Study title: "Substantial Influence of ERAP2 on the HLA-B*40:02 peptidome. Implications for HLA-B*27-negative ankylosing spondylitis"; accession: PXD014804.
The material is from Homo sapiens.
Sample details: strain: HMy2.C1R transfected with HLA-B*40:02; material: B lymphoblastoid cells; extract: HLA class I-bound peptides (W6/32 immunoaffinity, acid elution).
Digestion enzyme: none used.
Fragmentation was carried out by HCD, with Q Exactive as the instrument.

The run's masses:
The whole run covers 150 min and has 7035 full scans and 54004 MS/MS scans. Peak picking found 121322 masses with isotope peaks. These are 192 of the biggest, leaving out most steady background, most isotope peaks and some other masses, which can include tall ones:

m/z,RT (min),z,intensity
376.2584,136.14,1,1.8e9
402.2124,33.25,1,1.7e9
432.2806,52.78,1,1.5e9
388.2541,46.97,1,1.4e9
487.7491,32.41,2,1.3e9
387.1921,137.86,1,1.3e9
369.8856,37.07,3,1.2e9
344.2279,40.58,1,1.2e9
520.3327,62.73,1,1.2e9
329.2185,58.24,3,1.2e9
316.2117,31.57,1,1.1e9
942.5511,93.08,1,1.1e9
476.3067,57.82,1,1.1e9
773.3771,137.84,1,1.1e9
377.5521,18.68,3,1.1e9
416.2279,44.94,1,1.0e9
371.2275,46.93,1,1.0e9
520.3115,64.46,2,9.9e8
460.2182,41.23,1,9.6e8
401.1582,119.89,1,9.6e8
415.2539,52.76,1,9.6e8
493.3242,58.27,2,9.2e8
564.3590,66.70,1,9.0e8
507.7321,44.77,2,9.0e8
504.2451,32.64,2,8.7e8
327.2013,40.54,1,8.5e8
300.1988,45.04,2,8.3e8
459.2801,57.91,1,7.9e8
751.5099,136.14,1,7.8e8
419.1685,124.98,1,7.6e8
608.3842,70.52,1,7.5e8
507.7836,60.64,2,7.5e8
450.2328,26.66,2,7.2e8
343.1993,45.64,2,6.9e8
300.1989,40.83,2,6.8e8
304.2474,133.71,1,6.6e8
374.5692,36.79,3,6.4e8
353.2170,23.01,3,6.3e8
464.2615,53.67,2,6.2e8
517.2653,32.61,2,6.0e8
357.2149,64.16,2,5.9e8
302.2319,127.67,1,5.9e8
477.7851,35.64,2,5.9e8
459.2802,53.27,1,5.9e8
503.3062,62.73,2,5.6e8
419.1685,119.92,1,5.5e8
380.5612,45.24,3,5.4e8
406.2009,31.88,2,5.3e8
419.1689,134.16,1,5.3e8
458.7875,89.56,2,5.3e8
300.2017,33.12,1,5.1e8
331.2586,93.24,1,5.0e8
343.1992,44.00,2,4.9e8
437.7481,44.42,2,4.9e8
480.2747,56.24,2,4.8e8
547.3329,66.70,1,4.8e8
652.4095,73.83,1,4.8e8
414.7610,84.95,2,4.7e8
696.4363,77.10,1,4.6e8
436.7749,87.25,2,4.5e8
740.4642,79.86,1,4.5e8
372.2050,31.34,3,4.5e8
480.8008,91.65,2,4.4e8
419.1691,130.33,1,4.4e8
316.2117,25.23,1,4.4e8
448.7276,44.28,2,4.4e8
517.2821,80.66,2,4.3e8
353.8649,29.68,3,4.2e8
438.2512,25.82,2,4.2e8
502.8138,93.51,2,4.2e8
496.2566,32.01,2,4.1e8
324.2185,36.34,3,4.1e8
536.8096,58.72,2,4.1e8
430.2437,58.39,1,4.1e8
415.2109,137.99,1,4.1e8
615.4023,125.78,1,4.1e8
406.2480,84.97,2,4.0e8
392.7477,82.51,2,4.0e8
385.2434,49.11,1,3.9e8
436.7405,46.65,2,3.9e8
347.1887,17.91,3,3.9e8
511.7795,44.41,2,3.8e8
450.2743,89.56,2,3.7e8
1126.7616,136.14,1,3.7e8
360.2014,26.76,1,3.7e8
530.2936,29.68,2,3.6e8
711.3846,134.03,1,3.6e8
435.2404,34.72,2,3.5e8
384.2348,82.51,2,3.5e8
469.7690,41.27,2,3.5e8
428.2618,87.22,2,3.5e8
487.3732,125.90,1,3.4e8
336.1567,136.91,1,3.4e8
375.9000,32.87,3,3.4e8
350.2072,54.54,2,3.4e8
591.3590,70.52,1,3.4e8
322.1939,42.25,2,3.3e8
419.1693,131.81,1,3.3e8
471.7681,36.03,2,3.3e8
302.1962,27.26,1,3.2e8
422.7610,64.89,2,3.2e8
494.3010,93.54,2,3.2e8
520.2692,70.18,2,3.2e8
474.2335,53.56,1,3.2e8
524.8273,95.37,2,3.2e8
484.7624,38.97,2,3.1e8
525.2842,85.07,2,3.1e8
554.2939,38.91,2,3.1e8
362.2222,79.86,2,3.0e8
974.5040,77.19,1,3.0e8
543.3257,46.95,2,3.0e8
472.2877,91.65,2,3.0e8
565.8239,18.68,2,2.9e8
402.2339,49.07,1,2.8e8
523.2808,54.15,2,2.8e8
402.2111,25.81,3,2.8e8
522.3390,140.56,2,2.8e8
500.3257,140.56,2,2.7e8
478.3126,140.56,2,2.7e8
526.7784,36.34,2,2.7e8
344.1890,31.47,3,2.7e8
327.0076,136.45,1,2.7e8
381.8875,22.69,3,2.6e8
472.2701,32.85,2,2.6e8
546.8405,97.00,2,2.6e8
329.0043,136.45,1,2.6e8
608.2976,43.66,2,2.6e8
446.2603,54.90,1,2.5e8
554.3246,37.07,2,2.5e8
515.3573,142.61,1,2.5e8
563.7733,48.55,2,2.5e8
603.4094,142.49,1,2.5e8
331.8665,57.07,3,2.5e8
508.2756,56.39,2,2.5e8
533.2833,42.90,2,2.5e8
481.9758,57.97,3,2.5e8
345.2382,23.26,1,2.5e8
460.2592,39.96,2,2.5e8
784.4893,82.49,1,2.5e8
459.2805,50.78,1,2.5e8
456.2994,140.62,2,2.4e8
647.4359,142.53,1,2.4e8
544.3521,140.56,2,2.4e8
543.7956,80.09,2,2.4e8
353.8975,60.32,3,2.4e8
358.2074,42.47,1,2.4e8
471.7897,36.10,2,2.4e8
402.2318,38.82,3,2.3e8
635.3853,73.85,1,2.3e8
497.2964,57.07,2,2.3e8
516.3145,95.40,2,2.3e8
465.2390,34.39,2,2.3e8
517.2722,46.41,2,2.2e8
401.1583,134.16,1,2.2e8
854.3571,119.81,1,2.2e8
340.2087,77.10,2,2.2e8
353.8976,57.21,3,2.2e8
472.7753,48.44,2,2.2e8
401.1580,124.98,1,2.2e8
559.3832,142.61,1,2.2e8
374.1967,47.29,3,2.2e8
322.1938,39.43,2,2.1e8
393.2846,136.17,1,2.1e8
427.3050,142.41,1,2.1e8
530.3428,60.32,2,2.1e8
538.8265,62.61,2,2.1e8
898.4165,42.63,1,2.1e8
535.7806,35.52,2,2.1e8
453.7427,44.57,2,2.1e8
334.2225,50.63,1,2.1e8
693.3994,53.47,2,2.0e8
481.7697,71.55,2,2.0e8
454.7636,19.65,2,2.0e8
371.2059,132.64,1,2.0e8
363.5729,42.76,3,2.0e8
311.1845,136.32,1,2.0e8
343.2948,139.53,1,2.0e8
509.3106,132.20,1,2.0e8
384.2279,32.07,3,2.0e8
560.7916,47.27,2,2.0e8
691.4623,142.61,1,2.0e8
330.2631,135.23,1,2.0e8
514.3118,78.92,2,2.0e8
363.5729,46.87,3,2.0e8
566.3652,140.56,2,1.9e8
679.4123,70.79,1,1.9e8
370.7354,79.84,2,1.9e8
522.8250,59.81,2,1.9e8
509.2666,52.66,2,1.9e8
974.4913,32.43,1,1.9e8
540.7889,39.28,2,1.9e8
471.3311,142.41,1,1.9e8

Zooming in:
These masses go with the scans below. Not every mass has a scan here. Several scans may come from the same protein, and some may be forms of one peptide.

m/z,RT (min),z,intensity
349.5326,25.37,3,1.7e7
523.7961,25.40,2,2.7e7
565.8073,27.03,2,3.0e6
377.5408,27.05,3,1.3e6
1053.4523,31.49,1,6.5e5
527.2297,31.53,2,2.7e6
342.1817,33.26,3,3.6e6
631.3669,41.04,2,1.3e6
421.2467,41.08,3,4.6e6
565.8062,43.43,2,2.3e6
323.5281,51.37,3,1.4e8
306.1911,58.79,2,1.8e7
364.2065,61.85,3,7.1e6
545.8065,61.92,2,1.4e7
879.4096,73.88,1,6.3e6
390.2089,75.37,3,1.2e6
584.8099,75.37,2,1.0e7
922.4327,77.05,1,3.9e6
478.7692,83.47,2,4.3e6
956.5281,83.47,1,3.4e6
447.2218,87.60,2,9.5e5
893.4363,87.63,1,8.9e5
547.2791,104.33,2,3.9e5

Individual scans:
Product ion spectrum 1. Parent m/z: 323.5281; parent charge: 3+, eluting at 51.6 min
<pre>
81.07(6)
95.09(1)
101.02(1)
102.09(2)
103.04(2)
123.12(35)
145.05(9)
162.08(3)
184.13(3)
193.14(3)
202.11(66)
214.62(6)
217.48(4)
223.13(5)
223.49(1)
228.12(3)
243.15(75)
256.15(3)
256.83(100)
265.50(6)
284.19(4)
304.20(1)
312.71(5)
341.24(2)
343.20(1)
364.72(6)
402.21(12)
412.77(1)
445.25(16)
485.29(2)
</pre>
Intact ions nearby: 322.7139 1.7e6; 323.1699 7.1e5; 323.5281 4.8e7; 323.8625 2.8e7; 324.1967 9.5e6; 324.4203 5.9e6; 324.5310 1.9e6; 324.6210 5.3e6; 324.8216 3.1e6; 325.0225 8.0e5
Hits: no reliable match

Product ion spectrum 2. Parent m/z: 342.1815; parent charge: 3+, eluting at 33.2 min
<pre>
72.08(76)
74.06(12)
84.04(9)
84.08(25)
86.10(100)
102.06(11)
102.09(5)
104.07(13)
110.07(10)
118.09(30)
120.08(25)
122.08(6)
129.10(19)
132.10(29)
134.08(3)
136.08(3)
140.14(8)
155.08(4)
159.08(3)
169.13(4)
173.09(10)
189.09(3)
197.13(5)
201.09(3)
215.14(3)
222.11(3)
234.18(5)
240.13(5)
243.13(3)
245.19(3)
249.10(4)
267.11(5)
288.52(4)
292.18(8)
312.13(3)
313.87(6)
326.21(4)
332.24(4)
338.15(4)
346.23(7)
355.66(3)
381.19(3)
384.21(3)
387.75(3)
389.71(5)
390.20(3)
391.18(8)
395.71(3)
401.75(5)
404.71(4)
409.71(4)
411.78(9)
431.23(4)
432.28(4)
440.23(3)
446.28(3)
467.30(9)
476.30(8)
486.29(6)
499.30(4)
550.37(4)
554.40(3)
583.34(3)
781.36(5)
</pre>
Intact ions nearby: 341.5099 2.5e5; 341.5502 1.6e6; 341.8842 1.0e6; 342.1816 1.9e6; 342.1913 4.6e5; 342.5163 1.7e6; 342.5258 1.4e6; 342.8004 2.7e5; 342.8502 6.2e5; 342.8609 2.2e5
Hits:
#1 KEKDSFTAV - 0.60
#2 another sequence or form - 0.40
From: Structural maintenance of chromosomes flexible hinge domain-containing protein 1 (SMCHD1, A6NHR9), if the peptide is right
Fragment assignments:
<pre>
72.08(76) <immonium V>
74.06(12) <immonium T>
84.04(9) <immonium E-H2O>
84.08(25) <immonium K-NH3>
86.10(100) <?>
102.06(11) <immonium E>
102.09(5) <?>
104.07(13) <?>
110.07(10) <?>
118.09(30) <y1>
120.08(25) <immonium F>
122.08(6) <?>
129.10(19) <?>
132.10(29) <?>
134.08(3) <?>
136.08(3) <?>
140.14(8) <?>
155.08(4) <?>
159.08(3) <?>
169.13(4) <?>
173.09(10) <?>
189.09(3) <?>
197.13(5) <?>
201.09(3) <?>
215.14(3) <?>
222.11(3) <?>
234.18(5) <?>
240.13(5) <b2-H2O>
243.13(3) <?>
245.19(3) <?>
249.10(4) <?>
267.11(5) <?>
288.52(4) <?>
292.18(8) <?>
312.13(3) <?>
313.87(6) <?>
326.21(4) <?>
332.24(4) <?>
338.15(4) <?>
346.23(7) <?>
355.66(3) <?>
381.19(3) <?>
384.21(3) <?>
387.75(3) <?>
389.71(5) <?>
390.20(3) <?>
391.18(8) <?>
395.71(3) <?>
401.75(5) <?>
404.71(4) <?>
409.71(4) <b7-H2O^2+>
411.78(9) <?>
431.23(4) <?>
432.28(4) <?>
440.23(3) <?>
446.28(3) <?>
467.30(9) <?>
476.30(8) <?>
486.29(6) <?>
499.30(4) <?>
550.37(4) <?>
554.40(3) <?>
583.34(3) <?>
781.36(5) <?>
</pre>

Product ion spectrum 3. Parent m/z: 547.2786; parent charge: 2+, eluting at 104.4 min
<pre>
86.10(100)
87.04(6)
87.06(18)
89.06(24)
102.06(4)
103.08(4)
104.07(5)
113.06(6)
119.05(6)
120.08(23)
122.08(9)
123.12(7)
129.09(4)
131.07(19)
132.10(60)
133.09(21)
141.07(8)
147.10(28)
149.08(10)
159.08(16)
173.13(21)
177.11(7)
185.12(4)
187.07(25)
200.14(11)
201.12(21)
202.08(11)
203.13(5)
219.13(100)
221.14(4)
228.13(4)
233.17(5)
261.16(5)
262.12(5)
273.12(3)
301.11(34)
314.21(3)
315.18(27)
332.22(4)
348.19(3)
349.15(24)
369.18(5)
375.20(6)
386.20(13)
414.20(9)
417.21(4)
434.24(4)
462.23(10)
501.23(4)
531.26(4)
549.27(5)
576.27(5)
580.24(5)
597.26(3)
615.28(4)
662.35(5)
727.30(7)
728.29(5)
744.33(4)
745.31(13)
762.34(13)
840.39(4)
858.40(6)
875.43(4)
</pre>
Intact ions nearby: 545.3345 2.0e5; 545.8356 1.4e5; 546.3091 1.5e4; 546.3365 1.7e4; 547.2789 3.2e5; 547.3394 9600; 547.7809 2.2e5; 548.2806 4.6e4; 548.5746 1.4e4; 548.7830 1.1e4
Hits:
#1 GENISNFLSL - 0.99
From: Apolipoprotein L1 (APOL1, O14791)
Fragment assignments:
<pre>
86.10(100) <immonium L/I>
87.04(6) <?>
87.06(18) <immonium N>
89.06(24) <?>
102.06(4) <immonium E>
103.08(4) <?>
104.07(5) <?>
113.06(6) <?>
119.05(6) <?>
120.08(23) <immonium F>
122.08(9) <?>
123.12(7) <?>
129.09(4) <?>
131.07(19) <?>
132.10(60) <y1>
133.09(21) <?>
141.07(8) <?>
147.10(28) <?>
149.08(10) <?>
159.08(16) <a2>
173.13(21) <?>
177.11(7) <?>
185.12(4) <?>
187.07(25) <b2>
200.14(11) <internal NI-CO>
201.12(21) <y2-H2O>
202.08(11) <internal SN>
203.13(5) <?>
219.13(100) <y2>
221.14(4) <?>
228.13(4) <internal NI>
233.17(5) <internal FL-CO>
261.16(5) <internal FL>
262.12(5) <internal NF>
273.12(3) <a3>
301.11(34) <b3>
314.21(3) <y3-H2O>
315.18(27) <?>
332.22(4) <y3>
348.19(3) <internal FLS>
349.15(24) <internal SNF>
369.18(5) <?>
375.20(6) <internal NFL>
386.20(13) <a4>
414.20(9) <b4>
417.21(4) <?>
434.24(4) <?>
462.23(10) <internal ISNF>
501.23(4) <b5>
531.26(4) <?>
549.27(5) <?>
576.27(5) <?>
580.24(5) <?>
597.26(3) <b6-H2O>
615.28(4) <b6>
662.35(5) <y6-H2O>
727.30(7) <?>
728.29(5) <?>
744.33(4) <b7-H2O>
745.31(13) <b7-NH3>
762.34(13) <b7>
840.39(4) <?>
858.40(6) <b8-NH3>
875.43(4) <b8>
</pre>

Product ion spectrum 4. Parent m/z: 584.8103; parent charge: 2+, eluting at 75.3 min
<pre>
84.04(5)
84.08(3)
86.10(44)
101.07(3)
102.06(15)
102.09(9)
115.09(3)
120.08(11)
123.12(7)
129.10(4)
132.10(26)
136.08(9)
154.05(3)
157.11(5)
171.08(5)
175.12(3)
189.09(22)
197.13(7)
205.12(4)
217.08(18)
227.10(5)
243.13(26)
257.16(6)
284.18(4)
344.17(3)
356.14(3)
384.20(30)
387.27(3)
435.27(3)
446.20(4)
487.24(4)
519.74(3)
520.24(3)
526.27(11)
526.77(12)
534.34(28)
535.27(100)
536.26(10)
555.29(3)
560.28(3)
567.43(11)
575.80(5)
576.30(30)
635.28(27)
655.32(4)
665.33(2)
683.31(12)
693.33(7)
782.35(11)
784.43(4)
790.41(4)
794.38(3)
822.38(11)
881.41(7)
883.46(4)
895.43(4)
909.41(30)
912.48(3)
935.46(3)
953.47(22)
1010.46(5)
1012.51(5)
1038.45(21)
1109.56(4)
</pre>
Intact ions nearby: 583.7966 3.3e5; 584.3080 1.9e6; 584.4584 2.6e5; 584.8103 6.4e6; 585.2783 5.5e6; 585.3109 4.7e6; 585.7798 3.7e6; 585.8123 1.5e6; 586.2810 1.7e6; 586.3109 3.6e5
Hits:
#1 REFSDFIRV - 0.99
From: Structural maintenance of chromosomes flexible hinge domain-containing protein 1 (SMCHD1, A6NHR9)
Fragment assignments:
<pre>
84.04(5) <immonium E-H2O>
84.08(3) <?>
86.10(44) <immonium L/I>
101.07(3) <?>
102.06(15) <immonium E>
102.09(9) <?>
115.09(3) <?>
120.08(11) <immonium F>
123.12(7) <?>
129.10(4) <?>
132.10(26) <?>
136.08(9) <?>
154.05(3) <?>
157.11(5) <?>
171.08(5) <?>
175.12(3) <?>
189.09(22) <?>
197.13(7) <?>
205.12(4) <?>
217.08(18) <?>
227.10(5) <?>
243.13(26) <?>
257.16(6) <y2-NH3>
284.18(4) <?>
344.17(3) <?>
356.14(3) <?>
384.20(30) <?>
387.27(3) <y3>
435.27(3) <?>
446.20(4) <?>
487.24(4) <?>
519.74(3) <?>
520.24(3) <?>
526.27(11) <b8^2+>
526.77(12) <?>
534.34(28) <y4>
535.27(100) <?>
536.26(10) <?>
555.29(3) <?>
560.28(3) <?>
567.43(11) <?>
575.80(5) <prec-H2O^2+>
576.30(30) <prec-NH3^2+>
635.28(27) <b5>
655.32(4) <?>
665.33(2) <?>
683.31(12) <?>
693.33(7) <?>
782.35(11) <b6>
784.43(4) <?>
790.41(4) <?>
794.38(3) <?>
822.38(11) <?>
881.41(7) <?>
883.46(4) <y7>
895.43(4) <b7>
909.41(30) <?>
912.48(3) <?>
935.46(3) <?>
953.47(22) <?>
1010.46(5) <?>
1012.51(5) <y8>
1038.45(21) <?>
1109.56(4) <?>
</pre>
Further peaks fit a co-eluting peptide: SEYRFPEEL (2+, m/z 585.28): 132.10: y1, 217.08: b2, 487.24: y4, 683.31: b5, 790.41: y6, 909.41: b7, 953.47: y7, 1038.45: b8

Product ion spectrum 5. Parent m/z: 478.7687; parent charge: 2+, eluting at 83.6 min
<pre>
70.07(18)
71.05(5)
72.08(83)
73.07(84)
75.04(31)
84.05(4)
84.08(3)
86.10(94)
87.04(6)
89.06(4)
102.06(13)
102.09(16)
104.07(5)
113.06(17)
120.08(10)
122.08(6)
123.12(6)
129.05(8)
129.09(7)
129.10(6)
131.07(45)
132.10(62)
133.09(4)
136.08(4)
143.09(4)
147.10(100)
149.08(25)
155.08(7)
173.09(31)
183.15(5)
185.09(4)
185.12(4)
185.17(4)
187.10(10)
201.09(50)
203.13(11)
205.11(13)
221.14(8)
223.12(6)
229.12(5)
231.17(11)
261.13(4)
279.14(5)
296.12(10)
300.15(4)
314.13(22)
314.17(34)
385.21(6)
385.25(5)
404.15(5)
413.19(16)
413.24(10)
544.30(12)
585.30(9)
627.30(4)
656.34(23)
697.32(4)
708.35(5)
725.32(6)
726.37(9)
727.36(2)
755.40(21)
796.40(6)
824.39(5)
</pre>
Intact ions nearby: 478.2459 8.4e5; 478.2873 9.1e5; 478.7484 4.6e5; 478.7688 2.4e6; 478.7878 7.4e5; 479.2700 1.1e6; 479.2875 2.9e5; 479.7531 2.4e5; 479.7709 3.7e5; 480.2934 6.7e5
Hits:
#1 AELVPSEVL - 0.95
From: V-type proton ATPase 116 kDa subunit a 3 (TCIRG1, Q13488)
Fragment assignments:
<pre>
70.07(18) <immonium P>
71.05(5) <?>
72.08(83) <immonium V>
73.07(84) <?>
75.04(31) <?>
84.05(4) <immonium E-H2O>
84.08(3) <?>
86.10(94) <immonium L/I>
87.04(6) <?>
89.06(4) <?>
102.06(13) <immonium E>
102.09(16) <?>
104.07(5) <?>
113.06(17) <?>
120.08(10) <?>
122.08(6) <?>
123.12(6) <?>
129.05(8) <?>
129.09(7) <?>
129.10(6) <?>
131.07(45) <?>
132.10(62) <y1>
133.09(4) <?>
136.08(4) <?>
143.09(4) <?>
147.10(100) <?>
149.08(25) <?>
155.08(7) <?>
173.09(31) <a2>
183.15(5) <?>
185.09(4) <?>
185.12(4) <?>
185.17(4) <?>
187.10(10) <?>
201.09(50) <b2>
203.13(11) <?>
205.11(13) <?>
221.14(8) <?>
223.12(6) <?>
229.12(5) <?>
231.17(11) <y2>
261.13(4) <?>
279.14(5) <?>
296.12(10) <internal PSE-H2O>
300.15(4) <?>
314.13(22) <internal PSE>
314.17(34) <b3>
385.21(6) <?>
385.25(5) <a4>
404.15(5) <?>
413.19(16) <?>
413.24(10) <b4>
544.30(12) <y5>
585.30(9) <?>
627.30(4) <?>
656.34(23) <?>
697.32(4) <?>
708.35(5) <b7-H2O>
725.32(6) <?>
726.37(9) <b7>
727.36(2) <?>
755.40(21) <?>
796.40(6) <?>
824.39(5) <?>
</pre>

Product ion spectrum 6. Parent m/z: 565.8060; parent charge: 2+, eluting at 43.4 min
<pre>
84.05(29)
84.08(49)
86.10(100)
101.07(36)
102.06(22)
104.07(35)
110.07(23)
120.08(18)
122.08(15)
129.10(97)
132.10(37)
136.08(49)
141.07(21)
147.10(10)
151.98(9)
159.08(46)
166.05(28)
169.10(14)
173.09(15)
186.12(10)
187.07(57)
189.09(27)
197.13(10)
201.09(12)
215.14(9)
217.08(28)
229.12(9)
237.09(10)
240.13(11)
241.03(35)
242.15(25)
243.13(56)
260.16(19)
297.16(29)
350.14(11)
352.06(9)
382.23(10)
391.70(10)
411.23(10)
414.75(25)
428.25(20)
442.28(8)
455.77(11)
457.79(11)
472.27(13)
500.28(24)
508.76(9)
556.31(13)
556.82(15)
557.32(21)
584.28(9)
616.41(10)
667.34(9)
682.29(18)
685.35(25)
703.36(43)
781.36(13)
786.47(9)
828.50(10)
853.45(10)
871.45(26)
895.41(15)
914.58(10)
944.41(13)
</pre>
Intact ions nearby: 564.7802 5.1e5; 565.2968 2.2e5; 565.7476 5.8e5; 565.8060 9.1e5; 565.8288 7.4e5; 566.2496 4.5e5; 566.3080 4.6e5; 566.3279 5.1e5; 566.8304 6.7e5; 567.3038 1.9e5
Hits:
#1 GELKSSTPAQL - 0.99
From: Host cell factor 1 (HCFC1, P51610)
Fragment assignments:
<pre>
84.05(29) <immonium E-H2O>
84.08(49) <immonium K-NH3>
86.10(100) <immonium L/I>
101.07(36) <immonium Q>
102.06(22) <immonium E>
104.07(35) <?>
110.07(23) <?>
120.08(18) <?>
122.08(15) <?>
129.10(97) <?>
132.10(37) <y1>
136.08(49) <?>
141.07(21) <?>
147.10(10) <?>
151.98(9) <?>
159.08(46) <a2>
166.05(28) <?>
169.10(14) <?>
173.09(15) <?>
186.12(10) <?>
187.07(57) <b2>
189.09(27) <?>
197.13(10) <?>
201.09(12) <?>
215.14(9) <?>
217.08(28) <?>
229.12(9) <?>
237.09(10) <?>
240.13(11) <?>
241.03(35) <?>
242.15(25) <y2-H2O>
243.13(56) <y2-NH3>
260.16(19) <y2>
297.16(29) <internal PAQ>
350.14(11) <?>
352.06(9) <?>
382.23(10) <?>
391.70(10) <b8-H2O^2+>
411.23(10) <b4-NH3>
414.75(25) <?>
428.25(20) <b4>
442.28(8) <?>
455.77(11) <?>
457.79(11) <?>
472.27(13) <?>
500.28(24) <?>
508.76(9) <?>
556.31(13) <?>
556.82(15) <?>
557.32(21) <?>
584.28(9) <?>
616.41(10) <?>
667.34(9) <?>
682.29(18) <?>
685.35(25) <b7-H2O>
703.36(43) <b7>
781.36(13) <?>
786.47(9) <?>
828.50(10) <?>
853.45(10) <b9-H2O>
871.45(26) <b9>
895.41(15) <?>
914.58(10) <?>
944.41(13) <?>
</pre>

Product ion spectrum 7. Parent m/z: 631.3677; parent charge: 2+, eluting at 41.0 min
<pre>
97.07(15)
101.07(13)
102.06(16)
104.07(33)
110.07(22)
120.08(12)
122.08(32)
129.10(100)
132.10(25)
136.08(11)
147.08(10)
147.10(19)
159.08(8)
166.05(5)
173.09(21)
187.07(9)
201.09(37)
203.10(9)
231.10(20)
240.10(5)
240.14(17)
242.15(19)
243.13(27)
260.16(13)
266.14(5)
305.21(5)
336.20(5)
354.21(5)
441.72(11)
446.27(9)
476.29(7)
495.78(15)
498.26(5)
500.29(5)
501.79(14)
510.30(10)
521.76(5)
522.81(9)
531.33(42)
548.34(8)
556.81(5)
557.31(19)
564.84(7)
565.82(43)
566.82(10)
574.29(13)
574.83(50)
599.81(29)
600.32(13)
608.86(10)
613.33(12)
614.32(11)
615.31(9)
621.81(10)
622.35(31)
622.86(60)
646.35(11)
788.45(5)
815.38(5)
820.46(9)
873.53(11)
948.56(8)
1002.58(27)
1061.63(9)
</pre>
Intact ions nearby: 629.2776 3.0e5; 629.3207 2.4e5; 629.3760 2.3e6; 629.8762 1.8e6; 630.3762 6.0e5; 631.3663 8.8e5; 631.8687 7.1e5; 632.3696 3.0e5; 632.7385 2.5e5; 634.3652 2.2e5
Hits:
#1 AELKRKFEQL - 0.99
From: Polyadenylate-binding protein 4 (PABPC4, Q13310)
Fragment assignments:
<pre>
97.07(15) <?>
101.07(13) <immonium Q>
102.06(16) <immonium E>
104.07(33) <?>
110.07(22) <?>
120.08(12) <immonium F>
122.08(32) <?>
129.10(100) <?>
132.10(25) <y1>
136.08(11) <?>
147.08(10) <?>
147.10(19) <?>
159.08(8) <?>
166.05(5) <?>
173.09(21) <a2>
187.07(9) <?>
201.09(37) <b2>
203.10(9) <?>
231.10(20) <?>
240.10(5) <?>
240.14(17) <?>
242.15(19) <y2-H2O>
243.13(27) <y2-NH3>
260.16(13) <y2>
266.14(5) <?>
305.21(5) <?>
336.20(5) <?>
354.21(5) <?>
441.72(11) <?>
446.27(9) <?>
476.29(7) <?>
495.78(15) <?>
498.26(5) <?>
500.29(5) <?>
501.79(14) <b8^2+>
510.30(10) <?>
521.76(5) <?>
522.81(9) <y8-NH3^2+>
531.33(42) <y8^2+>
548.34(8) <?>
556.81(5) <b9-H2O^2+>
557.31(19) <b9-NH3^2+>
564.84(7) <?>
565.82(43) <b9^2+>
566.82(10) <?>
574.29(13) <?>
574.83(50) <?>
599.81(29) <?>
600.32(13) <?>
608.86(10) <?>
613.33(12) <?>
614.32(11) <?>
615.31(9) <?>
621.81(10) <?>
622.35(31) <prec-H2O^2+>
622.86(60) <prec-NH3^2+>
646.35(11) <y5-H2O>
788.45(5) <?>
815.38(5) <?>
820.46(9) <y6>
873.53(11) <b7>
948.56(8) <y7>
1002.58(27) <b8>
1061.63(9) <y8>
</pre>

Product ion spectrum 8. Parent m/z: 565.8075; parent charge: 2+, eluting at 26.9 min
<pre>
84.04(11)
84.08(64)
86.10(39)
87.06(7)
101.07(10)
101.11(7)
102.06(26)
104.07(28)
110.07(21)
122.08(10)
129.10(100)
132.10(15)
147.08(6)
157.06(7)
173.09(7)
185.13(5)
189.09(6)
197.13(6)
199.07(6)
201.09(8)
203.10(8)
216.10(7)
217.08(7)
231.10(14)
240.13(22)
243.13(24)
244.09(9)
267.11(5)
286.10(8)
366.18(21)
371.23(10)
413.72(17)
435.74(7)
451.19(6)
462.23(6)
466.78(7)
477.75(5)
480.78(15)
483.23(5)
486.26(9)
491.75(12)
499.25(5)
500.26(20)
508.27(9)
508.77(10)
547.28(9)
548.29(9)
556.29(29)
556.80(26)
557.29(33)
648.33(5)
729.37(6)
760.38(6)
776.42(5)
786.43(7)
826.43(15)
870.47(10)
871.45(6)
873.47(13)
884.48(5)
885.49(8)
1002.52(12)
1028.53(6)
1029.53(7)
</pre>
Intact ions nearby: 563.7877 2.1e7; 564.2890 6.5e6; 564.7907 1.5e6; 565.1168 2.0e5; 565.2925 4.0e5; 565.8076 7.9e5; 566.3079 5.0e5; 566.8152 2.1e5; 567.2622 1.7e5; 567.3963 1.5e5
Hits:
#1 KELKNQEEL - 0.99
From: C-Jun-amino-terminal kinase-interacting protein 4 (SPAG9, O60271)
Fragment assignments:
<pre>
84.04(11) <immonium E-H2O>
84.08(64) <immonium K-NH3>
86.10(39) <immonium L/I>
87.06(7) <immonium N>
101.07(10) <immonium Q>
101.11(7) <a1>
102.06(26) <immonium E>
104.07(28) <?>
110.07(21) <?>
122.08(10) <?>
129.10(100) <?>
132.10(15) <y1>
147.08(6) <?>
157.06(7) <?>
173.09(7) <?>
185.13(5) <?>
189.09(6) <?>
197.13(6) <?>
199.07(6) <?>
201.09(8) <?>
203.10(8) <?>
216.10(7) <?>
217.08(7) <?>
231.10(14) <?>
240.13(22) <b2-H2O>
243.13(24) <y2-H2O>
244.09(9) <?>
267.11(5) <?>
286.10(8) <?>
366.18(21) <?>
371.23(10) <b3>
413.72(17) <?>
435.74(7) <b7^2+>
451.19(6) <?>
462.23(6) <?>
466.78(7) <?>
477.75(5) <?>
480.78(15) <?>
483.23(5) <?>
486.26(9) <?>
491.75(12) <?>
499.25(5) <?>
500.26(20) <b8^2+>
508.27(9) <?>
508.77(10) <?>
547.28(9) <?>
548.29(9) <?>
556.29(29) <?>
556.80(26) <prec-H2O^2+>
557.29(33) <prec-NH3^2+>
648.33(5) <?>
729.37(6) <?>
760.38(6) <y6>
776.42(5) <?>
786.43(7) <?>
826.43(15) <?>
870.47(10) <b7>
871.45(6) <?>
873.47(13) <y7>
884.48(5) <?>
885.49(8) <?>
1002.52(12) <y8>
1028.53(6) <?>
1029.53(7) <?>
</pre>

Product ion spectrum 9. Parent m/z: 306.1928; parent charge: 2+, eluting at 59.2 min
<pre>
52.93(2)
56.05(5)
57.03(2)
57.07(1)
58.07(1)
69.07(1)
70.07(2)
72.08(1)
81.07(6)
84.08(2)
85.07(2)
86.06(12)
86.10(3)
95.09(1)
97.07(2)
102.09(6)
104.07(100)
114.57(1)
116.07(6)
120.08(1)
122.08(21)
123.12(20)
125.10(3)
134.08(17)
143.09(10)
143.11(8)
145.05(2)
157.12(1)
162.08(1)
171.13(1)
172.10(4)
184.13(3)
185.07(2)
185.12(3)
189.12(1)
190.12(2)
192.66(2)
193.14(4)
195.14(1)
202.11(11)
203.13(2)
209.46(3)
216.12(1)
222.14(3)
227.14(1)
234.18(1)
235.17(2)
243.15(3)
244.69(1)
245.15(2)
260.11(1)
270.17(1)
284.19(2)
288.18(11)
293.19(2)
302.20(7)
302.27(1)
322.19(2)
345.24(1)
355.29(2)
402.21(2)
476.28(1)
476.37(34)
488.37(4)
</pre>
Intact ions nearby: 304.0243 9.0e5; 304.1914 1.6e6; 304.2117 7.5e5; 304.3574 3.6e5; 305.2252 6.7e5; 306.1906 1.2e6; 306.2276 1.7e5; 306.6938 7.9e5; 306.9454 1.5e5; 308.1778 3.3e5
Hits: none found

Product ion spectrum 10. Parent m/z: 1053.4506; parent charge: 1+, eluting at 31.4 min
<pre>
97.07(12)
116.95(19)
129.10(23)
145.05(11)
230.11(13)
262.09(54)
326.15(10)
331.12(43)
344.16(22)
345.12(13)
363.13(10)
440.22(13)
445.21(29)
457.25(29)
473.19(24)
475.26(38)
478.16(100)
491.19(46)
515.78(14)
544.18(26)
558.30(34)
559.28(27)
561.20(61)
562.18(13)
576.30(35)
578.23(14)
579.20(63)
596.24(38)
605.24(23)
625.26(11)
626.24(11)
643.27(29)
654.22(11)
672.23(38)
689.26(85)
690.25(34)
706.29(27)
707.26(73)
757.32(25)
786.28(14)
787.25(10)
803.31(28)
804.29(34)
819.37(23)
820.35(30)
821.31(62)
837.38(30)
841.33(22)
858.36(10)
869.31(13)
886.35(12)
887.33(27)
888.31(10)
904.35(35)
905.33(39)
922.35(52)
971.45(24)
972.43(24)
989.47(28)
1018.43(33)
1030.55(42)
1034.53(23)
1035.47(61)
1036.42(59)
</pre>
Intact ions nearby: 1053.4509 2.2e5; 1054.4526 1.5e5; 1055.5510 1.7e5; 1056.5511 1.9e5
Hits:
#1 SENM(+15.99)TQNTL - 0.99
From: C-myc promoter-binding protein (DENND4A, Q7Z401)
Fragment assignments:
<pre>
97.07(12) <?>
116.95(19) <?>
129.10(23) <?>
145.05(11) <?>
230.11(13) <internal TQ>
262.09(54) <internal NM(+15.99)>
326.15(10) <internal TQN-H2O>
331.12(43) <b3>
344.16(22) <internal TQN>
345.12(13) <internal NM(+15.99)T-H2O>
363.13(10) <internal NM(+15.99)T>
440.22(13) <?>
445.21(29) <internal TQNT>
457.25(29) <y4-H2O>
473.19(24) <?>
475.26(38) <y4>
478.16(100) <b4>
491.19(46) <internal NM(+15.99)TQ>
515.78(14) <?>
544.18(26) <?>
558.30(34) <?>
559.28(27) <y5-NH3>
561.20(61) <b5-H2O>
562.18(13) <b5-NH3>
576.30(35) <y5>
578.23(14) <?>
579.20(63) <b5>
596.24(38) <?>
605.24(23) <?>
625.26(11) <?>
626.24(11) <?>
643.27(29) <b6-CH4SO>
654.22(11) <?>
672.23(38) <?>
689.26(85) <b6-H2O>
690.25(34) <b6-NH3>
706.29(27) <?>
707.26(73) <b6>
757.32(25) <?>
786.28(14) <?>
787.25(10) <?>
803.31(28) <b7-H2O>
804.29(34) <b7-NH3>
819.37(23) <y7-H2O>
820.35(30) <y7-NH3>
821.31(62) <b7>
837.38(30) <y7>
841.33(22) <?>
858.36(10) <b8-CH4SO>
869.31(13) <?>
886.35(12) <?>
887.33(27) <?>
888.31(10) <?>
904.35(35) <b8-H2O>
905.33(39) <b8-NH3>
922.35(52) <b8>
971.45(24) <?>
972.43(24) <?>
989.47(28) <?>
1018.43(33) <?>
1030.55(42) <?>
1034.53(23) <?>
1035.47(61) <?>
1036.42(59) <prec-NH3>
</pre>

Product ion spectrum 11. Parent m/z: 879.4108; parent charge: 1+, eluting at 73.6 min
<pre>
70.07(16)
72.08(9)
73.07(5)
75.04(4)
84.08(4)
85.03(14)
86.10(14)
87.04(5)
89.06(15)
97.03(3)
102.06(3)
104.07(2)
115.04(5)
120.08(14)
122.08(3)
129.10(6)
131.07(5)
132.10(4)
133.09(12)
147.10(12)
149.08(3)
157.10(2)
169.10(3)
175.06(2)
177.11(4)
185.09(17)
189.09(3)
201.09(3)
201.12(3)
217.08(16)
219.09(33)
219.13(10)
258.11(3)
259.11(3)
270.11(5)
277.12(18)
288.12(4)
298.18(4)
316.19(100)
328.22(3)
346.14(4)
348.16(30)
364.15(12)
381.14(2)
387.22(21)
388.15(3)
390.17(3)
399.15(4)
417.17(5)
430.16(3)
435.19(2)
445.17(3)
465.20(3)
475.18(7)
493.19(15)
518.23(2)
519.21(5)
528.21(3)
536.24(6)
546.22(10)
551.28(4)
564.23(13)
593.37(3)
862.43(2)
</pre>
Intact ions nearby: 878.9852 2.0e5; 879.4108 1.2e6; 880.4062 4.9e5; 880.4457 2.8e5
Hits:
#1 SEFEAPSL - 0.65
#2 EFSEAPLS - 0.35
Different peptides fit this precursor.
From: E3 ubiquitin-protein ligase RNF19A (RNF19A, Q9NV58), if the peptide is right
Fragment assignments, taking the likeliest candidate:
<pre>
70.07(16) <immonium P>
72.08(9) <?>
73.07(5) <?>
75.04(4) <?>
84.08(4) <?>
85.03(14) <?>
86.10(14) <immonium L/I>
87.04(5) <?>
89.06(15) <?>
97.03(3) <?>
102.06(3) <immonium E>
104.07(2) <?>
115.04(5) <?>
120.08(14) <immonium F>
122.08(3) <?>
129.10(6) <?>
131.07(5) <?>
132.10(4) <y1>
133.09(12) <?>
147.10(12) <?>
149.08(3) <?>
157.10(2) <internal PS-CO>
169.10(3) <internal AP>
175.06(2) <?>
177.11(4) <?>
185.09(17) <internal PS>
189.09(3) <a2>
201.09(3) <internal EA>
201.12(3) <y2-H2O>
217.08(16) <b2>
219.09(33) <?>
219.13(10) <y2>
258.11(3) <?>
259.11(3) <internal EF-H2O>
270.11(5) <?>
277.12(18) <internal EF>
288.12(4) <?>
298.18(4) <y3-H2O>
316.19(100) <y3>
328.22(3) <?>
346.14(4) <?>
348.16(30) <internal FEA>
364.15(12) <b3>
381.14(2) <?>
387.22(21) <y4>
388.15(3) <?>
390.17(3) <?>
399.15(4) <?>
417.17(5) <?>
430.16(3) <?>
435.19(2) <?>
445.17(3) <?>
465.20(3) <a4>
475.18(7) <b4-H2O>
493.19(15) <b4>
518.23(2) <?>
519.21(5) <?>
528.21(3) <?>
536.24(6) <a5>
546.22(10) <b5-H2O>
551.28(4) <?>
564.23(13) <b5>
593.37(3) <?>
862.43(2) <?>
</pre>

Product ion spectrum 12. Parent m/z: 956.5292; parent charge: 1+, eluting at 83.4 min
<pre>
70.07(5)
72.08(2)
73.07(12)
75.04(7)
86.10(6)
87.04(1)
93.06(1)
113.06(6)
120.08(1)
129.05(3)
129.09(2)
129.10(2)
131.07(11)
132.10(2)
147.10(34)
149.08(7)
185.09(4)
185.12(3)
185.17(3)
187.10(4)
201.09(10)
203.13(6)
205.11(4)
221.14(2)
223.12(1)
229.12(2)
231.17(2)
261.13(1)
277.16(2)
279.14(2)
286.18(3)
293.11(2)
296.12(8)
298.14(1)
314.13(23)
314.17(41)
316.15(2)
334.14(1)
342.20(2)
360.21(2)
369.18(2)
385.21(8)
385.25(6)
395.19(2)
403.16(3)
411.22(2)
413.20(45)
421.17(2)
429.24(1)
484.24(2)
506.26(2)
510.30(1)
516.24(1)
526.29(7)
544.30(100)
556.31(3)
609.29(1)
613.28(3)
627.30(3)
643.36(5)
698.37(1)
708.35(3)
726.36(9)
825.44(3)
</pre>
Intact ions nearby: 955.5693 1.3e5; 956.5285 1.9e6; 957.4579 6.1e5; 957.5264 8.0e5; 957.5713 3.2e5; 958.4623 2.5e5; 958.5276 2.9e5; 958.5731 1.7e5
Same neutral mass as scan 5, in a different charge state and at about the same time. The peaks in common include scan 5's b2, b3, b7, y1, y2 and y5.
Hits:
#1 AELVPSEVL - 0.99
From: V-type proton ATPase 116 kDa subunit a 3 (TCIRG1, Q13488)
Fragment assignments:
<pre>
70.07(5) <immonium P>
72.08(2) <immonium V>
73.07(12) <?>
75.04(7) <?>
86.10(6) <immonium L/I>
87.04(1) <?>
93.06(1) <?>
113.06(6) <?>
120.08(1) <?>
129.05(3) <?>
129.09(2) <?>
129.10(2) <?>
131.07(11) <?>
132.10(2) <y1>
147.10(34) <?>
149.08(7) <?>
185.09(4) <internal PS>
185.12(3) <?>
185.17(3) <?>
187.10(4) <?>
201.09(10) <b2>
203.13(6) <?>
205.11(4) <?>
221.14(2) <?>
223.12(1) <?>
229.12(2) <internal EV>
231.17(2) <y2>
261.13(1) <?>
277.16(2) <?>
279.14(2) <?>
286.18(3) <a3>
293.11(2) <?>
296.12(8) <internal PSE-H2O>
298.14(1) <internal SEV-H2O>
314.13(23) <internal PSE>
314.17(41) <b3>
316.15(2) <internal SEV>
334.14(1) <?>
342.20(2) <y3-H2O>
360.21(2) <y3>
369.18(2) <?>
385.21(8) <?>
385.25(6) <?>
395.19(2) <?>
403.16(3) <?>
411.22(2) <?>
413.20(45) <?>
421.17(2) <?>
429.24(1) <y4-H2O>
484.24(2) <?>
506.26(2) <?>
510.30(1) <b5>
516.24(1) <?>
526.29(7) <y5-H2O>
544.30(100) <y5>
556.31(3) <?>
609.29(1) <?>
613.28(3) <?>
627.30(3) <?>
643.36(5) <y6>
698.37(1) <a7>
708.35(3) <b7-H2O>
726.36(9) <b7>
825.44(3) <b8>
</pre>

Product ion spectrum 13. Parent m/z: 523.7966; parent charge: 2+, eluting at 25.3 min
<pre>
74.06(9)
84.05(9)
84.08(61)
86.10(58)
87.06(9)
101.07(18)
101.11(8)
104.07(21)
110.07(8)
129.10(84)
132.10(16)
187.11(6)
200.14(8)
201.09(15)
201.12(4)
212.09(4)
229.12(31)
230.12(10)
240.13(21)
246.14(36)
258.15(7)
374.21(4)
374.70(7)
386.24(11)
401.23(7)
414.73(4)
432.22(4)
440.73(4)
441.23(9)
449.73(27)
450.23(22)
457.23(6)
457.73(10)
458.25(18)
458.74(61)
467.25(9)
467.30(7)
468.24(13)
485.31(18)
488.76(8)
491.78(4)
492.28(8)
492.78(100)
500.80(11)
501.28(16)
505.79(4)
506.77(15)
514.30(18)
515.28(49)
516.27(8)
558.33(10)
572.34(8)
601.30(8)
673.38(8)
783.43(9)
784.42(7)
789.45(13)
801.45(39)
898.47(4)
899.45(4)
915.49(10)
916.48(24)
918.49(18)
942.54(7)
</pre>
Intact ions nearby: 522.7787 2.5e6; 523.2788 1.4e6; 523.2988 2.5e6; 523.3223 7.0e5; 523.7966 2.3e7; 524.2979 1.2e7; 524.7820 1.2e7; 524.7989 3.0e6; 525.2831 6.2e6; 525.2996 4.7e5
Hits:
#1 KEKVSTQNL - 0.99
From: Apolipoprotein L1 (APOL1, O14791)
Fragment assignments:
<pre>
74.06(9) <immonium T>
84.05(9) <immonium E-H2O>
84.08(61) <immonium K-NH3>
86.10(58) <immonium L/I>
87.06(9) <immonium N>
101.07(18) <immonium Q>
101.11(8) <a1>
104.07(21) <?>
110.07(8) <?>
129.10(84) <?>
132.10(16) <y1>
187.11(6) <?>
200.14(8) <?>
201.09(15) <?>
201.12(4) <?>
212.09(4) <?>
229.12(31) <y2-NH3>
230.12(10) <?>
240.13(21) <b2-H2O>
246.14(36) <y2>
258.15(7) <b2>
374.21(4) <y3>
374.70(7) <?>
386.24(11) <b3>
401.23(7) <b7^2+>
414.73(4) <?>
432.22(4) <?>
440.73(4) <?>
441.23(9) <?>
449.73(27) <b8-NH3^2+>
450.23(22) <?>
457.23(6) <?>
457.73(10) <?>
458.25(18) <b8^2+>
458.74(61) <?>
467.25(9) <?>
467.30(7) <b4-H2O>
468.24(13) <?>
485.31(18) <b4>
488.76(8) <?>
491.78(4) <?>
492.28(8) <?>
492.78(100) <?>
500.80(11) <?>
501.28(16) <?>
505.79(4) <?>
506.77(15) <?>
514.30(18) <?>
515.28(49) <prec-NH3^2+>
516.27(8) <?>
558.33(10) <?>
572.34(8) <b5>
601.30(8) <?>
673.38(8) <?>
783.43(9) <b7-H2O>
784.42(7) <b7-NH3>
789.45(13) <y7>
801.45(39) <b7>
898.47(4) <b8-NH3>
899.45(4) <?>
915.49(10) <b8>
916.48(24) <?>
918.49(18) <y8>
942.54(7) <?>
</pre>

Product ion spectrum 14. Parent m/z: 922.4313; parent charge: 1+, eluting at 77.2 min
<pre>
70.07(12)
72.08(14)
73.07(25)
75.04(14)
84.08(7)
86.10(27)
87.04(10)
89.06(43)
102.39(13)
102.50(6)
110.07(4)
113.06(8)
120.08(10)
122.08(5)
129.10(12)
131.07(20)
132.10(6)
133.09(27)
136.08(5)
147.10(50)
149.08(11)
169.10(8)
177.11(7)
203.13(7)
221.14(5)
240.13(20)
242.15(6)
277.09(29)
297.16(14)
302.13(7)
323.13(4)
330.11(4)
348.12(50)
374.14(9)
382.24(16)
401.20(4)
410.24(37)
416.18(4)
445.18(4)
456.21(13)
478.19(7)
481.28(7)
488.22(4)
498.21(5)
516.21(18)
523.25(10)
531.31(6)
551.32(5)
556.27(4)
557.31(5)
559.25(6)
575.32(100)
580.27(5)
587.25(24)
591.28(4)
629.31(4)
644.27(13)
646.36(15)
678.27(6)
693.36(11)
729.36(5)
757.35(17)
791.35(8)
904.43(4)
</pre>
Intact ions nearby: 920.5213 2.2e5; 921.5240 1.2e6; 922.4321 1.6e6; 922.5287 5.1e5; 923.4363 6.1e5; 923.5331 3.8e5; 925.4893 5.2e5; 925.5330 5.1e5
Hits:
#1 M(+15.99)EAPAAGLF - 0.99
From: Dolichyl-diphosphooligosaccharide--protein glycosyltransferase subunit 1 (RPN1, P04843)
Fragment assignments:
<pre>
70.07(12) <immonium P>
72.08(14) <?>
73.07(25) <?>
75.04(14) <?>
84.08(7) <?>
86.10(27) <immonium L/I>
87.04(10) <?>
89.06(43) <?>
102.39(13) <?>
102.50(6) <?>
110.07(4) <?>
113.06(8) <?>
120.08(10) <immonium F>
122.08(5) <?>
129.10(12) <?>
131.07(20) <?>
132.10(6) <?>
133.09(27) <?>
136.08(5) <?>
147.10(50) <?>
149.08(11) <?>
169.10(8) <?>
177.11(7) <?>
203.13(7) <?>
221.14(5) <?>
240.13(20) <internal APA>
242.15(6) <internal AGL>
277.09(29) <b2>
297.16(14) <internal PAAG>
302.13(7) <?>
323.13(4) <?>
330.11(4) <?>
348.12(50) <b3>
374.14(9) <?>
382.24(16) <?>
401.20(4) <?>
410.24(37) <internal PAAGL>
416.18(4) <?>
445.18(4) <b4>
456.21(13) <?>
478.19(7) <?>
481.28(7) <?>
488.22(4) <?>
498.21(5) <b5-H2O>
516.21(18) <b5>
523.25(10) <b6-CH4SO>
531.31(6) <?>
551.32(5) <?>
556.27(4) <?>
557.31(5) <?>
559.25(6) <a6>
575.32(100) <y6>
580.27(5) <b7-CH4SO>
587.25(24) <b6>
591.28(4) <?>
629.31(4) <?>
644.27(13) <b7>
646.36(15) <y7>
678.27(6) <?>
693.36(11) <b8-CH4SO>
729.36(5) <a8>
757.35(17) <b8>
791.35(8) <?>
904.43(4) <?>
</pre>

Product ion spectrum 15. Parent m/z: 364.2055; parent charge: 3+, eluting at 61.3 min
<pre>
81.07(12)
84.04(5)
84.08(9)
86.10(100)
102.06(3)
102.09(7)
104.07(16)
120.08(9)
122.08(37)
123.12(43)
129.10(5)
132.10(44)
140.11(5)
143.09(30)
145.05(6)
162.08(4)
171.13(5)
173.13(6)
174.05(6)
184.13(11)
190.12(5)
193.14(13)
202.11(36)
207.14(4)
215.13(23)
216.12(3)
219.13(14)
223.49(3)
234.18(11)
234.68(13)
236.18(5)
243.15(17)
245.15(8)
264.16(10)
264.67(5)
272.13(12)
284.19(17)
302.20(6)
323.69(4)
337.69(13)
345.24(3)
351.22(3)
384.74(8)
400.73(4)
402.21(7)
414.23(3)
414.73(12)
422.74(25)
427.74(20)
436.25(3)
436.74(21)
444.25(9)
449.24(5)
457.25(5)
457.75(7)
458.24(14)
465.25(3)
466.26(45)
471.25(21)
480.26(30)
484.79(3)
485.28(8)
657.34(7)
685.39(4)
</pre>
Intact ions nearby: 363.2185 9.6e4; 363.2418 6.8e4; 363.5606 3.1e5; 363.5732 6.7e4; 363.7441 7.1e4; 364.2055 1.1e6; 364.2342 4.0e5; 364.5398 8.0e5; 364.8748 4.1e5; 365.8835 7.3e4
Hits:
#1 RDVRFPTSL - 0.99
From: Mitochondrial enolase superfamily member 1 (ENOSF1, Q7L5Y1)
Fragment assignments:
<pre>
81.07(12) <?>
84.04(5) <?>
84.08(9) <?>
86.10(100) <immonium L/I>
102.06(3) <?>
102.09(7) <?>
104.07(16) <?>
120.08(9) <immonium F>
122.08(37) <?>
123.12(43) <?>
129.10(5) <?>
132.10(44) <y1>
140.11(5) <?>
143.09(30) <?>
145.05(6) <?>
162.08(4) <?>
171.13(5) <?>
173.13(6) <?>
174.05(6) <?>
184.13(11) <?>
190.12(5) <?>
193.14(13) <?>
202.11(36) <?>
207.14(4) <?>
215.13(23) <?>
216.12(3) <?>
219.13(14) <y2>
223.49(3) <?>
234.18(11) <?>
234.68(13) <?>
236.18(5) <?>
243.15(17) <?>
245.15(8) <?>
264.16(10) <b4^2+>
264.67(5) <?>
272.13(12) <b2>
284.19(17) <?>
302.20(6) <?>
323.69(4) <?>
337.69(13) <b5^2+>
345.24(3) <?>
351.22(3) <?>
384.74(8) <?>
400.73(4) <?>
402.21(7) <?>
414.23(3) <?>
414.73(12) <?>
422.74(25) <?>
427.74(20) <b7-H2O^2+>
436.25(3) <?>
436.74(21) <b7^2+>
444.25(9) <?>
449.24(5) <?>
457.25(5) <?>
457.75(7) <?>
458.24(14) <?>
465.25(3) <?>
466.26(45) <?>
471.25(21) <b8-H2O^2+>
480.26(30) <b8^2+>
484.79(3) <?>
485.28(8) <?>
657.34(7) <b5-NH3>
685.39(4) <?>
</pre>

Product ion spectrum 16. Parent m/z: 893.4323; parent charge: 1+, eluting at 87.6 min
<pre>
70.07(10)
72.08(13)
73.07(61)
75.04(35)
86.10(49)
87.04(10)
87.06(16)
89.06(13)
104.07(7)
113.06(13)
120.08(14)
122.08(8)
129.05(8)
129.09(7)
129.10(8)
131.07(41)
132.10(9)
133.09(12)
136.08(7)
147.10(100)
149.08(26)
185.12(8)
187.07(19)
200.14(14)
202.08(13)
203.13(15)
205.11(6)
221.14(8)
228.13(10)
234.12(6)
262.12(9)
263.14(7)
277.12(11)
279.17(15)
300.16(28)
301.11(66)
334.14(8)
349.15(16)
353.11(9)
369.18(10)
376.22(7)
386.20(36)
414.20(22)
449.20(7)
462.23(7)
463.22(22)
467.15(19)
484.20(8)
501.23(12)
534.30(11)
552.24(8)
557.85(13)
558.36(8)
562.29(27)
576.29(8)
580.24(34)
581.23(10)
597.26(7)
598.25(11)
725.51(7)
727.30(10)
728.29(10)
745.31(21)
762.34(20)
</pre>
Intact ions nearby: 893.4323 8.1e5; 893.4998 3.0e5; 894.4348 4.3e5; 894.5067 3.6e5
Relative to scan 3, the neutral mass is about 200.12 Da lighter. The peaks in common include scan 3's b2, b3, b4, b5, b7 and y1.
Hits:
#1 GENISNFL - 0.90
From: Apolipoprotein L1 (APOL1, O14791)
Fragment assignments:
<pre>
70.07(10) <?>
72.08(13) <?>
73.07(61) <?>
75.04(35) <?>
86.10(49) <immonium L/I>
87.04(10) <?>
87.06(16) <immonium N>
89.06(13) <?>
104.07(7) <?>
113.06(13) <?>
120.08(14) <immonium F>
122.08(8) <?>
129.05(8) <?>
129.09(7) <?>
129.10(8) <?>
131.07(41) <?>
132.10(9) <y1>
133.09(12) <?>
136.08(7) <?>
147.10(100) <?>
149.08(26) <?>
185.12(8) <?>
187.07(19) <b2>
200.14(14) <?>
202.08(13) <?>
203.13(15) <?>
205.11(6) <?>
221.14(8) <?>
228.13(10) <?>
234.12(6) <?>
262.12(9) <?>
263.14(7) <?>
277.12(11) <?>
279.17(15) <y2>
300.16(28) <?>
301.11(66) <b3>
334.14(8) <?>
349.15(16) <internal SNF>
353.11(9) <?>
369.18(10) <?>
376.22(7) <?>
386.20(36) <a4>
414.20(22) <b4>
449.20(7) <?>
462.23(7) <y4-H2O>
463.22(22) <y4-NH3>
467.15(19) <?>
484.20(8) <b5-NH3>
501.23(12) <b5>
534.30(11) <?>
552.24(8) <?>
557.85(13) <?>
558.36(8) <?>
562.29(27) <?>
576.29(8) <?>
580.24(34) <?>
581.23(10) <?>
597.26(7) <b6-H2O>
598.25(11) <b6-NH3>
725.51(7) <?>
727.30(10) <?>
728.29(10) <?>
745.31(21) <b7-NH3>
762.34(20) <b7>
</pre>

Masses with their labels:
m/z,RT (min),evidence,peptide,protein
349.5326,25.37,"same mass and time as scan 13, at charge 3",KEKVSTQNL,APOL1
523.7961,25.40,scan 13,KEKVSTQNL,APOL1
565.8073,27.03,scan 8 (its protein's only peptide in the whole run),KELKNQEEL,SPAG9 (rests on one peptide)
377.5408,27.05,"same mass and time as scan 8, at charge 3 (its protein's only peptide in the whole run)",KELKNQEEL,SPAG9 (rests on one peptide)
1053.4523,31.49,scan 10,SENM(+15.99)TQNTL,DENND4A
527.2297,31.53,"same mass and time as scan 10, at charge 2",SENM(+15.99)TQNTL,DENND4A
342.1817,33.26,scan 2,KEKDSFTAV (uncertain),"SMCHD1, if the peptide is right"
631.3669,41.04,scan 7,AELKRKFEQL,PABPC4
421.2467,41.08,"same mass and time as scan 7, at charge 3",AELKRKFEQL,PABPC4
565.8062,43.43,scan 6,GELKSSTPAQL,HCFC1
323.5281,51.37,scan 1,unknown,-
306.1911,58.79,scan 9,unknown,-
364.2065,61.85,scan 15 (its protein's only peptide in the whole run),RDVRFPTSL,ENOSF1 (rests on one peptide)
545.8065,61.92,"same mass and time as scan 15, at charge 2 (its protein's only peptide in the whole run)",RDVRFPTSL,ENOSF1 (rests on one peptide)
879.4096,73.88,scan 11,SEFEAPSL (uncertain),"RNF19A, if the peptide is right"
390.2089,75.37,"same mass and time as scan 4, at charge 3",REFSDFIRV,SMCHD1
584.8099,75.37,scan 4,REFSDFIRV,SMCHD1
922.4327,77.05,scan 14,M(+15.99)EAPAAGLF,RPN1
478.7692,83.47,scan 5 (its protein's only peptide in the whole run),AELVPSEVL,TCIRG1 (rests on one peptide)
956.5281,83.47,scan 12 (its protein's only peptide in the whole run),AELVPSEVL,TCIRG1 (rests on one peptide)
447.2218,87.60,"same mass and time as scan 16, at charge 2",GENISNFL,APOL1
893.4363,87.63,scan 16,GENISNFL,APOL1
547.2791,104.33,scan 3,GENISNFLSL,APOL1

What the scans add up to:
- Scans 3, 13 and 16: 3 peptides of Apolipoprotein L1 (APOL1, O14791). These scans cover residues 76-84 and 259-268 of its 398 residues.